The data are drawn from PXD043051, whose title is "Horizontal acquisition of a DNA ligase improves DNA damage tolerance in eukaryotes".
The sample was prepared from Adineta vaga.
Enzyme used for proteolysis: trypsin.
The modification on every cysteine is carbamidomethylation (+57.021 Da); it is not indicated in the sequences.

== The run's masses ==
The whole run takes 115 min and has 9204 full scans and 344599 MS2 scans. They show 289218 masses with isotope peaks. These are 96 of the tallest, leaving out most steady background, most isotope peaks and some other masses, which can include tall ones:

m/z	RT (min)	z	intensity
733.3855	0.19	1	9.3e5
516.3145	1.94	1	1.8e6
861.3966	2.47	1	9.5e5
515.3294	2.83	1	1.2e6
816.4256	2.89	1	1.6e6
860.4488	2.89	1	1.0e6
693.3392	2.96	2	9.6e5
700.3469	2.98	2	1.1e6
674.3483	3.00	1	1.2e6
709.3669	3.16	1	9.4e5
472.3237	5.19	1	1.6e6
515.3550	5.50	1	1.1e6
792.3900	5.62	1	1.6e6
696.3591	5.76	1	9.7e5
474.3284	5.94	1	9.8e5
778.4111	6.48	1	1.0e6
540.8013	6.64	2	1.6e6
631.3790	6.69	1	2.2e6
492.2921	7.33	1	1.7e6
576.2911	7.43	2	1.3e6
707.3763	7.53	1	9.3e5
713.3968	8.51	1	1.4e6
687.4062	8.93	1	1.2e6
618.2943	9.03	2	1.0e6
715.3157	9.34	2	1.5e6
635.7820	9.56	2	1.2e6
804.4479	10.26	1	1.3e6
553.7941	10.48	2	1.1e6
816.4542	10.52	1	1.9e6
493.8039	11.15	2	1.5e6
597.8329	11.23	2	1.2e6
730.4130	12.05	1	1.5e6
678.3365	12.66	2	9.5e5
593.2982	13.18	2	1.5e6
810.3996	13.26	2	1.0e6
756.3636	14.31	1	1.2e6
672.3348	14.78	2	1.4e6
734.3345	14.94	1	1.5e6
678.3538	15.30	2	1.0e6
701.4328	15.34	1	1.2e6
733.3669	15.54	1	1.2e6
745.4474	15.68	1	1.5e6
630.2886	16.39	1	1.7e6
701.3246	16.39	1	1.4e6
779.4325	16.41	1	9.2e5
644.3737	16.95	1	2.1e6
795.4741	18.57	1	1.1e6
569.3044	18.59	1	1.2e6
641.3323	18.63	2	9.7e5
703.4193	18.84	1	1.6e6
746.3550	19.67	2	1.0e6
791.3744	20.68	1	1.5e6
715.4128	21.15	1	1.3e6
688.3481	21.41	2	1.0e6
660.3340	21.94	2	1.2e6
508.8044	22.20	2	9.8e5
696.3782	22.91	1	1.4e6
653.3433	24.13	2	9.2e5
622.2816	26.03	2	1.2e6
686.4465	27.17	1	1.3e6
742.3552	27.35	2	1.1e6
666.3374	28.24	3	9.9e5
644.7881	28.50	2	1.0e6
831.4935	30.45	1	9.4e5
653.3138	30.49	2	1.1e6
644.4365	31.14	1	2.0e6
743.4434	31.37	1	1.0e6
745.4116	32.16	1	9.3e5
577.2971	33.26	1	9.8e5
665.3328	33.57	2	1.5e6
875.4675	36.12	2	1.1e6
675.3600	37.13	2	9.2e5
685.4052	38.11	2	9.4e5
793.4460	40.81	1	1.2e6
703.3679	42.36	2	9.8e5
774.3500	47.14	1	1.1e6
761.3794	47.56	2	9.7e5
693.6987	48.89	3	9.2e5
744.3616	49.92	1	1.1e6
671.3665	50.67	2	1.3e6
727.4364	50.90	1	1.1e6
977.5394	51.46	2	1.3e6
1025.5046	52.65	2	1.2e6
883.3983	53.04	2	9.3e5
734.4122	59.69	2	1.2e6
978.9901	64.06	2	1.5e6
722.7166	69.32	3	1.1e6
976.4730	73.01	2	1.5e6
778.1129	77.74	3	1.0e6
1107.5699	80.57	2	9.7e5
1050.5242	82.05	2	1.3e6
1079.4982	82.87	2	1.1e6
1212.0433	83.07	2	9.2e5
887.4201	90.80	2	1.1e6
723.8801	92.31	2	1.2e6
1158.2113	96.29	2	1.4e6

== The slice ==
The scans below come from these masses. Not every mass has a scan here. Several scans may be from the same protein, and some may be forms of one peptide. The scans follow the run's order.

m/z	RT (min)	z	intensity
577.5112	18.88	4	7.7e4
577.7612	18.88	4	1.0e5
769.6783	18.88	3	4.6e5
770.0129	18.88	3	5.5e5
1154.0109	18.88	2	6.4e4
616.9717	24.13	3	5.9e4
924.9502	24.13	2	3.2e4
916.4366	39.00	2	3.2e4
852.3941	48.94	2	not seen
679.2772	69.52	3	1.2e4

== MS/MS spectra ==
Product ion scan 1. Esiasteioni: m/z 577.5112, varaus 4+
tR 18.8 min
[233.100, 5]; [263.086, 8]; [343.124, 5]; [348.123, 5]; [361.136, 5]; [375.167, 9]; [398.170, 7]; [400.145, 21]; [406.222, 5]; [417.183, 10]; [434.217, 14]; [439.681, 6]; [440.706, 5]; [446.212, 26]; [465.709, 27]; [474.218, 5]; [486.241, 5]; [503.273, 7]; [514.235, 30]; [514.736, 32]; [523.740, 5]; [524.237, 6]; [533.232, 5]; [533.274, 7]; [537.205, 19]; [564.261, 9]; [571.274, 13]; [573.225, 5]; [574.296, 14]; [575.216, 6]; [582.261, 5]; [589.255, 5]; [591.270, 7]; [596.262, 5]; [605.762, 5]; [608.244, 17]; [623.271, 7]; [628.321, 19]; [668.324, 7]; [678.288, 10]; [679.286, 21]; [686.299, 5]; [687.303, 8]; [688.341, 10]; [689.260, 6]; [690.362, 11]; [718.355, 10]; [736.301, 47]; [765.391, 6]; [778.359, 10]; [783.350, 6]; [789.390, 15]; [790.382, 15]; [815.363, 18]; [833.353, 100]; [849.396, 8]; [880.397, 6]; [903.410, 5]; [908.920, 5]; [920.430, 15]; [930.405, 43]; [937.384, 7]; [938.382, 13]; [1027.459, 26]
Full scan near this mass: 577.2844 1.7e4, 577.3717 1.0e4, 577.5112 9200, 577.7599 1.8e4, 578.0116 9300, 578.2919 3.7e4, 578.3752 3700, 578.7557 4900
Assigned peaks:
y2 263.086
b4-H2O 343.124
internal-SQ[+0.9840]M 348.123
b4 361.136
internal-PNY 375.167
y3 400.145
y8^2 417.183
internal-PGAAH 434.217
y9^2 465.709
y10^2 514.235
b10-H2O^2 514.736
b10^2 523.740
y4 537.205
internal-PGAAHH 571.274
b6-H2O 575.216
b11-H2O^2 596.262
y5 608.244
y6 679.286
b7-H2O 689.260
y7 736.301
y8 833.353
y16-NH3^2 849.396
y9 930.405
y10 1027.459
Shortlist:
- SGSQ[+0.9840]MTNKPNYAPPPGAAHHDE (prob. 0.65)
- SGSQMTN[+0.9840]KPNYAPPPGAAHHDE (prob. 0.15)
- SGSQMTNKPN[+0.9840]YAPPPGAAHHDE (prob. 0.05)

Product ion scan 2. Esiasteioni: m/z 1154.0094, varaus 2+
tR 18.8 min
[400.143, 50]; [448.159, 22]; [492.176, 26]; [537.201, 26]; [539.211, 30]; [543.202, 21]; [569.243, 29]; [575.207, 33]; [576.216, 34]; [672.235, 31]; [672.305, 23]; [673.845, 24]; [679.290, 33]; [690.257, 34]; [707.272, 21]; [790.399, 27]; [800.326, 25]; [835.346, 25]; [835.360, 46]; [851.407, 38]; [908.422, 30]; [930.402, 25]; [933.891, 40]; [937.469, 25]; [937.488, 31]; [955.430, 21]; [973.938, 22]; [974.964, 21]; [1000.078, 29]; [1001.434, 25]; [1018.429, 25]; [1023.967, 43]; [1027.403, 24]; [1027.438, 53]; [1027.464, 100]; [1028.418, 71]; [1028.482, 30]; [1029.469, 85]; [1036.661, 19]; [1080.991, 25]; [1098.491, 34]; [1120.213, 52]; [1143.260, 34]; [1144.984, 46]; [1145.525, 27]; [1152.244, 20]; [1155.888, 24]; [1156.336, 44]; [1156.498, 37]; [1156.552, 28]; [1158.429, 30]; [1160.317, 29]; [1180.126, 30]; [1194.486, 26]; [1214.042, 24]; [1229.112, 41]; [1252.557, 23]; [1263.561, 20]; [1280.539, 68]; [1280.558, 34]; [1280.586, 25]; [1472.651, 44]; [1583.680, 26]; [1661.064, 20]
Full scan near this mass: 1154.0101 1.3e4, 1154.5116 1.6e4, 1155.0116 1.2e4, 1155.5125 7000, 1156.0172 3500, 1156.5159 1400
Assigned peaks:
y3 400.143
b5 492.176
y4 537.201
b6-H2O 575.207
y6 679.290
b7 707.272
b8 835.360
y17^2 908.422
y9 930.402
y18^2 973.938
y10 1027.464
y19-H2O^2 1029.469
y11 1098.491
parent-H2O^2 1144.984
a12 1252.557
b12 1280.558
y14 1472.651
Shortlist:
- SGSQ[+0.9840]MTNKPNYAPPPGAAHHDE (prob. 0.85)

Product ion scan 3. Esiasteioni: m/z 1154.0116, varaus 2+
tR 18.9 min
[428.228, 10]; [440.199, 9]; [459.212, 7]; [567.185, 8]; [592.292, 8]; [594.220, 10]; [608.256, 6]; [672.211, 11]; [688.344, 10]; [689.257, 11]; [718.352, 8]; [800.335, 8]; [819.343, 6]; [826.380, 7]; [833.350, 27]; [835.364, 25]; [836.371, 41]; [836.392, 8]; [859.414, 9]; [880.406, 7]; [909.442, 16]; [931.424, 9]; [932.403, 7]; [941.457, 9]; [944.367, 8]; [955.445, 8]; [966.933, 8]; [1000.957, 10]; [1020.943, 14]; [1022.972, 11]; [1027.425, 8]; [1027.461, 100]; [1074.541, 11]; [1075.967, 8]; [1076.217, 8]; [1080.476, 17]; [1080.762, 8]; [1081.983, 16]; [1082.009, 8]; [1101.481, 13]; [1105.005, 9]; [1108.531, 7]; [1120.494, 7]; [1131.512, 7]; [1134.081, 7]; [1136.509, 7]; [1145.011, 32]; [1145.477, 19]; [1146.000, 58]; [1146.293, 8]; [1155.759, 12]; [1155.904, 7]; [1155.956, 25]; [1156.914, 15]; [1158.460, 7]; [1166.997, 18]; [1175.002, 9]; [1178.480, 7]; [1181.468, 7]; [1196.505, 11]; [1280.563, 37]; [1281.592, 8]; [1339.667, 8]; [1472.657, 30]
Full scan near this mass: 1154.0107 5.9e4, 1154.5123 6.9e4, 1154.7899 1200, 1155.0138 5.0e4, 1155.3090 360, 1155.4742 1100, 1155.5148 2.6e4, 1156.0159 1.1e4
Same precursor as scan 2 and at about the same time. A modification may sit on another residue here, which would move the fragments between the two sites. Shared peaks include scan 2's b8, b12, y10 and y14.
Assigned peaks:
b7-H2O 689.257
y8 833.350
b8 835.364
b9 932.403
b20^2 1022.972
y10 1027.461
b21^2 1080.476
y20^2 1081.983
y21-H2O^2 1101.481
parent-H2O^2 1145.011
b12 1280.563
y14 1472.657
Shortlist:
- SGSQMTN[+0.9840]KPNYAPPPGAAHHDE (prob. 0.50)
- SGSQ[+0.9840]MTNKPNYAPPPGAAHHDE (prob. 0.35)

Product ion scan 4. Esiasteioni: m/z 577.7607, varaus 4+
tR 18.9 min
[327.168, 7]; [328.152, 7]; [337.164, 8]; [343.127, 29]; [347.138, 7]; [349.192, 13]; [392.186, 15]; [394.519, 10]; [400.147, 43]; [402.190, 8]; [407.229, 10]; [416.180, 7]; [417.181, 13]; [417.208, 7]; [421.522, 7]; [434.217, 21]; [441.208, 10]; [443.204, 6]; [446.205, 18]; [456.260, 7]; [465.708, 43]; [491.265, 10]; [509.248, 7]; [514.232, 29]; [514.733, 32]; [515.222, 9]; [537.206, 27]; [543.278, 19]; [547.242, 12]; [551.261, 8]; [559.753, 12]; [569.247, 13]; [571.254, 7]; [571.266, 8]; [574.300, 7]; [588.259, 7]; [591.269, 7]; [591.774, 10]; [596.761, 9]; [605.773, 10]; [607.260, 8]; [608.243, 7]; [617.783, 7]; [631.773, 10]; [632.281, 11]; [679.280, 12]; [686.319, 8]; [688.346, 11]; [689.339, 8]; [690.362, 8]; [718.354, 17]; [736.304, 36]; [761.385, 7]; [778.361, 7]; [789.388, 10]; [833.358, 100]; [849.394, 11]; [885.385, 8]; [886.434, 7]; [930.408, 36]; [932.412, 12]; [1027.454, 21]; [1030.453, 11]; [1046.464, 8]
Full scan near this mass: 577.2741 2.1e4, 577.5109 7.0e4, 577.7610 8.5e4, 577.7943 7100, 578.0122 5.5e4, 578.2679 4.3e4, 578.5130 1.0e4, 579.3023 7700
Assigned peaks:
internal-GAAH 337.164
b4-H2O 343.127
internal-MTN 347.138
y3 400.147
y8^2 417.181
internal-PGAAH 434.217
internal-PNYA 446.205
y9^2 465.708
internal-PPPGAA 491.265
y10^2 514.232
b10-H2O^2 514.733
b10-NH3^2 515.222
y4 537.206
y5 608.243
b12-H2O^2 631.773
y6 679.280
y7 736.304
y8 833.358
y16-NH3^2 849.394
y9 930.408
b9 932.412
y10 1027.454
b10 1046.464
Shortlist:
- SGSQ[+0.9840]MTNKPNYAPPPGAAHHDE at M+1 (prob. 0.35)
- SGSQMTN[+0.9840]KPNYAPPPGAAHHDE at M+1 (prob. 0.30)
- SGSQMTNKPN[+0.9840]YAPPPGAAHHDE at M+1 (prob. 0.20)

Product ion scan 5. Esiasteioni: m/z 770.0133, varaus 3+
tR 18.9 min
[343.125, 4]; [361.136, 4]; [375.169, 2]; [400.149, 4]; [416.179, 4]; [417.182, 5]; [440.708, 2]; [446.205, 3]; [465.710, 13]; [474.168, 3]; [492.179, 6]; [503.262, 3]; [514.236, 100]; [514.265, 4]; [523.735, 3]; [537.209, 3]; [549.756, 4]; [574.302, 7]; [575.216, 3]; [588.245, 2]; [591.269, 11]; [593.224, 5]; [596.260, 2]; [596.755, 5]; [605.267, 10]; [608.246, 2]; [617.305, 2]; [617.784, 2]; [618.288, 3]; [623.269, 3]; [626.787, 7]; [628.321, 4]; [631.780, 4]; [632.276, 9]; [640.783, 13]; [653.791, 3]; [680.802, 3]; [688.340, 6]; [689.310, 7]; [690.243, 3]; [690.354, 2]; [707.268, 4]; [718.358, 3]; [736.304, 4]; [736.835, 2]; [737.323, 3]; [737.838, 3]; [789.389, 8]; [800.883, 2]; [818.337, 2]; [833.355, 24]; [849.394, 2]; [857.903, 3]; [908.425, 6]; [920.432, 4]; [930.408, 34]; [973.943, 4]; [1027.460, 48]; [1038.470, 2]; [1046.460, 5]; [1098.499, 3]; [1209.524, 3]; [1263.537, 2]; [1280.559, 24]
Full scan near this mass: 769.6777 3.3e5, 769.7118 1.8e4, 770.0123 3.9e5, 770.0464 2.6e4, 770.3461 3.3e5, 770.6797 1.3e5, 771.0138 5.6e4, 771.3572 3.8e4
Assigned peaks:
b4-H2O 343.125
b4 361.136
internal-PNY 375.169
y3 400.149
y8^2 417.182
internal-PNYA 446.205
y9^2 465.710
b5-H2O 474.168
b5 492.179
internal-KPNY 503.262
y10^2 514.236
b10^2 523.735
y4 537.209
y11^2 549.756
b6-H2O 575.216
b6 593.224
b11-H2O^2 596.260
b11-NH3^2 596.755
b11^2 605.267
y5 608.246
b12-H2O^2 631.780
b12-NH3^2 632.276
b12^2 640.783
b13-NH3^2 680.802
b13^2 689.310
b7-NH3 690.243
b7 707.268
y7 736.304
y14^2 736.835
b14^2 737.838
y15^2 800.883
b8-NH3 818.337
y8 833.355
y16-NH3^2 849.394
y16^2 857.903
y17^2 908.425
y9 930.408
y18^2 973.943
y10 1027.460
y19^2 1038.470
b10 1046.460
y11 1098.499
b11 1209.524
b12-NH3 1263.537
b12 1280.559
Shortlist:
- SGSQ[+0.9840]MTNKPNYAPPPGAAHHDE at M+1 (prob. 0.90)

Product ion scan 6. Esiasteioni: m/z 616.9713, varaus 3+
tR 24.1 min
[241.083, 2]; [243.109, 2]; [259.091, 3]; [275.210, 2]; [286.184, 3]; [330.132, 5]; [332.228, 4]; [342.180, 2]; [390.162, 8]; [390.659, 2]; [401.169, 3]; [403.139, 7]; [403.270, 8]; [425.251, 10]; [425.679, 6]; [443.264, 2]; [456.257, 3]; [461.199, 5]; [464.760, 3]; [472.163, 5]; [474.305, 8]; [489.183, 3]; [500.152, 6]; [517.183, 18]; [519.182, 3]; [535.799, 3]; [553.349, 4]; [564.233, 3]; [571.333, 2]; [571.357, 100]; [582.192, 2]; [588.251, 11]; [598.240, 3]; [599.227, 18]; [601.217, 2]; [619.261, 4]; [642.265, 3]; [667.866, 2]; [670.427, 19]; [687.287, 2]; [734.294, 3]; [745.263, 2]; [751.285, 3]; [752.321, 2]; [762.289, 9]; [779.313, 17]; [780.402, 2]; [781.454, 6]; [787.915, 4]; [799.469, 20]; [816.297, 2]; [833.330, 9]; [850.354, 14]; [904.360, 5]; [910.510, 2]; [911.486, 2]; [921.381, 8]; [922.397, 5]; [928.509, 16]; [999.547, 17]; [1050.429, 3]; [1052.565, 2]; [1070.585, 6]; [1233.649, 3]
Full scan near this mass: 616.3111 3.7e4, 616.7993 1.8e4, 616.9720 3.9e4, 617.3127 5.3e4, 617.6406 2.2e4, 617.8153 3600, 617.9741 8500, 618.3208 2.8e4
Assigned peaks:
internal-EE-H2O 241.083
internal-NQ 243.109
internal-EE 259.091
y2 275.210
y6^2 286.184
internal-AEE 330.132
y3 332.228
internal-QNV 342.180
internal-AAEE 401.169
b3 403.139
y4 403.270
internal-PAAGK 425.251
y9^2 464.760
y5 474.305
b4-NH3 500.152
b4 517.183
y11^2 535.799
y6 571.357
b5-H2O 598.240
b5-NH3 599.227
y7 670.427
b6-NH3 762.289
b6 779.313
y8-H2O 781.454
y15^2 787.915
y8 799.469
b7-NH3 833.330
b7 850.354
b8-NH3 904.360
y9-H2O 910.510
y9-NH3 911.486
b8 921.381
y9 928.509
y10 999.547
b9 1050.429
y11-H2O 1052.565
y11 1070.585
y12 1233.649
Shortlist:
- CNQNVYAAEEVPAAGKK (prob. 0.99)

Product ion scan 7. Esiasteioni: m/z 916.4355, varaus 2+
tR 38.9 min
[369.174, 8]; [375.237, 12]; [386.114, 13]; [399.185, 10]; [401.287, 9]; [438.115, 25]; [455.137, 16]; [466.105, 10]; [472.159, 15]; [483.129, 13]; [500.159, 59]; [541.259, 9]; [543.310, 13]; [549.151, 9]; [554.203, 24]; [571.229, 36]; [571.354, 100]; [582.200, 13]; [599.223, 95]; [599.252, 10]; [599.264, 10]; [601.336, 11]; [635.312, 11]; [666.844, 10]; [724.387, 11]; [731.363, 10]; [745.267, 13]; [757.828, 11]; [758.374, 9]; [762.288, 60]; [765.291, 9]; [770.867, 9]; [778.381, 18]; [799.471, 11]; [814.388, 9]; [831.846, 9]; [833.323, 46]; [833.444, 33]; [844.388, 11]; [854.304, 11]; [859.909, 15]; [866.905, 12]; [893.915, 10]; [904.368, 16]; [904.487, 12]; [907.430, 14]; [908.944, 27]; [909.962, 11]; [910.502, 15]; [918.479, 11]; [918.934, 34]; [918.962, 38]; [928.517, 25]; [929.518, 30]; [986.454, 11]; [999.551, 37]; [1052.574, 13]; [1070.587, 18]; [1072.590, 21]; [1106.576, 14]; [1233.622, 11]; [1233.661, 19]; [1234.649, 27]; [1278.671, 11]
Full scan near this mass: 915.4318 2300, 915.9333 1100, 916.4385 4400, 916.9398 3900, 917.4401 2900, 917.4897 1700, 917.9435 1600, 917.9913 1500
Assigned peaks:
b3 386.114
a4 472.159
b4-NH3 483.129
b4 500.159
a5 571.229
y6 571.354
b5-NH3 582.200
b5 599.223
b6-NH3 745.267
b6 762.288
y8 799.471
b7 833.323
b8 904.368
parent-H2O^2 907.430
y9-H2O 910.502
y9 928.517
y10 999.551
y11-H2O 1052.574
y11 1070.587
y12 1233.661
Shortlist:
- CN[-17.0265]QNVYAAEEVPAAGKK (prob. 0.40)
- CNQ[-17.0265]NVYAAEEVPAAGKK (prob. 0.30)
- CNQN[-17.0265]VYAAEEVPAAGKK (prob. 0.05)

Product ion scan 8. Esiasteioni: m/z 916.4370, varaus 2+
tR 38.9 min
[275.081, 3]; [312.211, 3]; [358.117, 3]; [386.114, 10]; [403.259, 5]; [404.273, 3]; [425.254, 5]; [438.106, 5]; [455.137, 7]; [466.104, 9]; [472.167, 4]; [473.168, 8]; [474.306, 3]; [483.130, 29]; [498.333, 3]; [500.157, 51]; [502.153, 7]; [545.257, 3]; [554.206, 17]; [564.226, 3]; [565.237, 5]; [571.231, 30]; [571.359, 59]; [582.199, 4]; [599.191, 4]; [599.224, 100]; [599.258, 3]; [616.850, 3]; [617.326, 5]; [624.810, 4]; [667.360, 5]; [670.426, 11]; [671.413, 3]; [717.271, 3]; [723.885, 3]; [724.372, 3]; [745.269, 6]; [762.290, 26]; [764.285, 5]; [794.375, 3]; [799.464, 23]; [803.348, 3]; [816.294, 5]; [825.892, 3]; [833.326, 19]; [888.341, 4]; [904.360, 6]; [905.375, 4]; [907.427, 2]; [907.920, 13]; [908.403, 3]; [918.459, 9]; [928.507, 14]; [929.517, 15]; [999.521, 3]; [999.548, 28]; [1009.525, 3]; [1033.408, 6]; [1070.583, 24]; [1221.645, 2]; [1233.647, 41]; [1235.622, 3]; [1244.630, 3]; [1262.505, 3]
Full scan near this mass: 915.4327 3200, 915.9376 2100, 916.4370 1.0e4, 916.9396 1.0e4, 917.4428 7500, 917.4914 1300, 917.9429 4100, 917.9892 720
Relative to scan 6, this peptide measures about 17.03 Da lighter. Shared peaks include scan 6's y5, y6, y7, y8, y9, y10, y11 and y12. Moved by the same mass: scan 6's b3 to 386.114, b4 to 500.157, b6 to 762.290, b7 to 833.326, b8 to 904.360.
Assigned peaks:
b2 275.081
a3 358.117
b3 386.114
internal-PAAGK 425.254
y5 474.306
b4-NH3 483.130
b4 500.157
a5 571.231
y6 571.359
b5-NH3 582.199
b5 599.224
y12^2 617.326
y7 670.426
y14^2 723.885
b6-NH3 745.269
b6 762.290
y8 799.464
b7-NH3 816.294
b7 833.326
b8 904.360
parent-H2O^2 907.427
parent-NH3^2 907.920
y9 928.507
y9 iso1 929.517
y10 999.548
b9 1033.408
y11 1070.583
y12 1233.647
Shortlist:
- CNQ[-17.0265]NVYAAEEVPAAGKK (prob. 0.60)
- CN[-17.0265]QNVYAAEEVPAAGKK (prob. 0.10)

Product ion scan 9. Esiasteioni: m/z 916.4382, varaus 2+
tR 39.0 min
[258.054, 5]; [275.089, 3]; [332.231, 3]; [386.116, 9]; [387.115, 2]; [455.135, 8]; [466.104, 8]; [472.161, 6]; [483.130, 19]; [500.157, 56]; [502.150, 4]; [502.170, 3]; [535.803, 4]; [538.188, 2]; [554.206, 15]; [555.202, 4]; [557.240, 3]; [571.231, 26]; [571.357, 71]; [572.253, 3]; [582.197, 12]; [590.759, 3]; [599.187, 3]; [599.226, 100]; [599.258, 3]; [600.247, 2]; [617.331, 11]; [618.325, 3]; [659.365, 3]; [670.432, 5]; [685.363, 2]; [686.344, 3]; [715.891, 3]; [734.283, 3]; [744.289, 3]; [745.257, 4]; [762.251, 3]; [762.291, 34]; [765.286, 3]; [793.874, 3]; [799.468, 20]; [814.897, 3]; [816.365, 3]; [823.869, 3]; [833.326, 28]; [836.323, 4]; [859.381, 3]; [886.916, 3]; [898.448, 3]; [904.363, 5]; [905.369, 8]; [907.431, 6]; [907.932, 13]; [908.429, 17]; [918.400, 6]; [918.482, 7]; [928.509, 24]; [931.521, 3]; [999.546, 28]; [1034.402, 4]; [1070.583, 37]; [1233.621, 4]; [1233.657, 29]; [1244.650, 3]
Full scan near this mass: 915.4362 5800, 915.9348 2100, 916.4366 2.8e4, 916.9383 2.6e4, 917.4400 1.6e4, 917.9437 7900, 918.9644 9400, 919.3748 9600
Compared with scan 6, this peptide measures about 17.03 Da lighter. The peaks in common include scan 6's y6, y7, y8, y9, y10, y11, y11^2 and y12. Shifted by that mass: scan 6's b3 to 386.116, b4 to 500.157, b6 to 762.291, b7 to 833.326, b8 to 904.363.
Assigned peaks:
b2 258.054
y3 332.231
b3 386.116
a4 472.161
b4-NH3 483.130
b4 500.157
y11^2 535.803
a5 571.231
y6 571.357
b5-NH3 582.197
b5 599.226
y12^2 617.331
y7 670.432
b6-H2O 744.289
b6-NH3 745.257
b6 762.291
y8 799.468
b7 833.326
b8 904.363
parent-H2O^2 907.431
parent-NH3^2 907.932
parent-NH3^2 iso1 908.429
y9 928.509
y10 999.546
y11 1070.583
y12 1233.657
Shortlist:
- CN[-17.0265]QNVYAAEEVPAAGKK (prob. 0.55)
- CNQ[-17.0265]NVYAAEEVPAAGKK (prob. 0.15)

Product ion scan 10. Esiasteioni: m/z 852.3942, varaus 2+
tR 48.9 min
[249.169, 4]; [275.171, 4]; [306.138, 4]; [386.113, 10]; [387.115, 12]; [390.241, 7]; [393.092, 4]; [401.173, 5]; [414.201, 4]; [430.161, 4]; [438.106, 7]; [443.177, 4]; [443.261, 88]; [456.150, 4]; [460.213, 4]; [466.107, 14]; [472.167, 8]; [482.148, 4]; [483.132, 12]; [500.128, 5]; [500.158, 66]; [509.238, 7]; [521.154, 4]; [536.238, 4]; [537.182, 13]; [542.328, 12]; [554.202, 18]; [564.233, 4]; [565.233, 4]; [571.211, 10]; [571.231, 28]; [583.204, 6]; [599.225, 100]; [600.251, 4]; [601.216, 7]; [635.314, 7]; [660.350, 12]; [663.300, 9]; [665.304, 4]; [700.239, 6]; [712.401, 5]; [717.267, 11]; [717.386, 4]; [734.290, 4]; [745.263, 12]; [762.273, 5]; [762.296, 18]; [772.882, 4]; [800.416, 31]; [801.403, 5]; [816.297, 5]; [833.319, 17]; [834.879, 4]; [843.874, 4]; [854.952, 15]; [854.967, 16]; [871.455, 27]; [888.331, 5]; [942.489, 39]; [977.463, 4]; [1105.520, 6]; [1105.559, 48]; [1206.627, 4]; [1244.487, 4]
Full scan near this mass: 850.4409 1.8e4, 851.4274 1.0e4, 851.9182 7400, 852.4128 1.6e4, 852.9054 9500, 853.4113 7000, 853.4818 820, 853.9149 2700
Assigned peaks:
y3 275.171
b3 386.113
y5 443.261
b4-H2O 482.148
b4-NH3 483.132
b4 500.158
y6 542.328
a5 571.231
b5 599.225
a6 734.290
b6-NH3 745.263
b6 762.296
y8 800.416
b7-NH3 816.297
b7 833.319
parent-NH3^2 843.874
y9 871.455
y10 942.489
y11 1105.559
b11-NH3 1244.487
Shortlist:
- CN[-17.0265]QNVYAAEEVPAAGK (prob. 0.35)
- CNQ[-17.0265]NVYAAEEVPAAGK (prob. 0.25)
- CNQN[-17.0265]VYAAEEVPAAGK (prob. 0.10)

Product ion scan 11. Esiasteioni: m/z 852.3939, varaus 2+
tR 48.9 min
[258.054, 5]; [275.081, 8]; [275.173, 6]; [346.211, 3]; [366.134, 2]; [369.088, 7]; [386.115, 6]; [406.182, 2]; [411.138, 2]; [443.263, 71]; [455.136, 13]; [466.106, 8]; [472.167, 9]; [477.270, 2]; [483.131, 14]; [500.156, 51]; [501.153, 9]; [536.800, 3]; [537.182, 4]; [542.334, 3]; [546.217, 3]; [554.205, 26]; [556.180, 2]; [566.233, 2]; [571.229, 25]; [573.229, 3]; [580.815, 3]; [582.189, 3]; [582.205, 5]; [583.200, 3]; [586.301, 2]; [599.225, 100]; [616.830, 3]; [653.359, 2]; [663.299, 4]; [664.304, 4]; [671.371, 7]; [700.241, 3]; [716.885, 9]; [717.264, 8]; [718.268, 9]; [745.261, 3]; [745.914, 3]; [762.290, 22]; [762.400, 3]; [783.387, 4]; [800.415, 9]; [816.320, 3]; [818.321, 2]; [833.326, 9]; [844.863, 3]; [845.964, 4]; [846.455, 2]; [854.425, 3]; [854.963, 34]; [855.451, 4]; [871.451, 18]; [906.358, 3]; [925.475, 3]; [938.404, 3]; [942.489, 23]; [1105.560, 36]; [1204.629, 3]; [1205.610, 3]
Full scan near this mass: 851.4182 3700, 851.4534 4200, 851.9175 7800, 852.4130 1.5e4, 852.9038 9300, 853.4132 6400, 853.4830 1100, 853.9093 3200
Assigned peaks:
b2-NH3 258.054
b2 275.081
y3 275.173
y4 346.211
b3-NH3 369.088
b3 386.115
y5 443.263
b4-NH3 483.131
b4 500.156
y6 542.334
a5 571.229
b5-NH3 582.205
b5 599.225
y7-H2O 653.359
y7 671.371
b6-NH3 745.261
b6 762.290
y8-NH3 783.387
y8 800.415
b7 833.326
y9-NH3 854.425
y9 871.451
y10-NH3 925.475
y10 942.489
y11 1105.560
y12 1204.629
Shortlist:
- CNQ[-17.0265]NVYAAEEVPAAGK (prob. 0.55)
- CN[-17.0265]QNVYAAEEVPAAGK (prob. 0.15)

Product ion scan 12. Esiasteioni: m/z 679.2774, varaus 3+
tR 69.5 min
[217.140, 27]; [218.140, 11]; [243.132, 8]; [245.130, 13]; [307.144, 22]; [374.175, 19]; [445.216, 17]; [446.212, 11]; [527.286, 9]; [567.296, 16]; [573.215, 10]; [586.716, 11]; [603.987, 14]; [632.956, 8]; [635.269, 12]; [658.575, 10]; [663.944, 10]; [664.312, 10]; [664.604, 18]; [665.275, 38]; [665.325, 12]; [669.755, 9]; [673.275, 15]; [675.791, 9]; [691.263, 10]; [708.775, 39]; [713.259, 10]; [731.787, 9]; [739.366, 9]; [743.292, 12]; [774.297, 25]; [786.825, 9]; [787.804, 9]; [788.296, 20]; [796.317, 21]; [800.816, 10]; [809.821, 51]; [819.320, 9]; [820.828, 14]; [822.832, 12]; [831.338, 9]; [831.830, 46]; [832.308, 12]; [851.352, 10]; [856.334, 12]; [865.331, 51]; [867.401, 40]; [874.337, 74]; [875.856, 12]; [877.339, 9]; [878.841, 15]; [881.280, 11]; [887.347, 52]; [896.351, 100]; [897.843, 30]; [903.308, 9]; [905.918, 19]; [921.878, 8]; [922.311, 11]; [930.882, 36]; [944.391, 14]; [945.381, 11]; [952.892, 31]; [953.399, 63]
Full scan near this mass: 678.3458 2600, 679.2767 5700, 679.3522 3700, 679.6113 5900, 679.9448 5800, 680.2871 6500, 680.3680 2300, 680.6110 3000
Assigned peaks:
a2 217.140
b2 245.130
y2 307.144
b3 374.175
b4 445.216
y4 567.296
y5-NH3 664.312
parent-H2O^3 673.275
y13-NH3^2 787.804
y13^2 796.317
y14-H2O^2 822.832
y14^2 831.830
b15-H2O^2 856.334
y7 867.401
y15-H2O^2 887.347
y15^2 896.351
y16-NH3^2 944.391
b16^2 945.381
y16^2 952.892
y16^2 iso1 953.399
Shortlist:
- MLEAMTMAEHEGNIFCK + an aluminium ion in place of three protons (+23.958 Da) (site open) (prob. 0.90)

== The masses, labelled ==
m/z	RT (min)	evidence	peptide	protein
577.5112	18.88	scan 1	SGSQ[+0.9840]MTNKPNYAPPPGAAHHDE (site uncertain)	a variant or close relative of LIM zinc-binding domain-containing protein (A0A814SZD4)
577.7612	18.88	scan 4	SGSQ[+0.9840]MTNKPNYAPPPGAAHHDE at M+1 (uncertain)	a variant or close relative of LIM zinc-binding domain-containing protein (A0A814SZD4)
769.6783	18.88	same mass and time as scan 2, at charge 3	SGSQ[+0.9840]MTNKPNYAPPPGAAHHDE	a variant or close relative of LIM zinc-binding domain-containing protein (A0A814SZD4)
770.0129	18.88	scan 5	SGSQ[+0.9840]MTNKPNYAPPPGAAHHDE at M+1	a variant or close relative of LIM zinc-binding domain-containing protein (A0A814SZD4)
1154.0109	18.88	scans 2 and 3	SGSQ[+0.9840]MTNKPNYAPPPGAAHHDE	a variant or close relative of LIM zinc-binding domain-containing protein (A0A814SZD4)
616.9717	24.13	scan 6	CNQNVYAAEEVPAAGKK	a variant or close relative of LIM zinc-binding domain-containing protein (A0A814SZD4)
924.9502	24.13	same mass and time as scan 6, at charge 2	CNQNVYAAEEVPAAGKK	a variant or close relative of LIM zinc-binding domain-containing protein (A0A814SZD4)
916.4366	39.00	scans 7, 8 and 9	CNQ[-17.0265]NVYAAEEVPAAGKK (uncertain)	a variant or close relative of LIM zinc-binding domain-containing protein (A0A814SZD4), if the peptide is right
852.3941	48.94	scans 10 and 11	CNQ[-17.0265]NVYAAEEVPAAGK (uncertain)	a variant or close relative of LIM zinc-binding domain-containing protein (A0A814SZD4), if the peptide is right
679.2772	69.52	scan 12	MLEAMTMAEHEGNIFCK with an aluminium ion in place of three protons (+23.958 Da); the site is not settled	a variant or close relative of LIM zinc-binding domain-containing protein (A0A814SZD4)

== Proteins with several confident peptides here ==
- Scans 1, 2, 3, 4, 5, 6 and 12: 3 peptides of LIM zinc-binding domain-containing protein (EDS130_LOCUS13310, A0A814SZD4, Adineta ricciae) or of its close relatives. Scans 7, 8, 9, 10 and 11 may belong here too.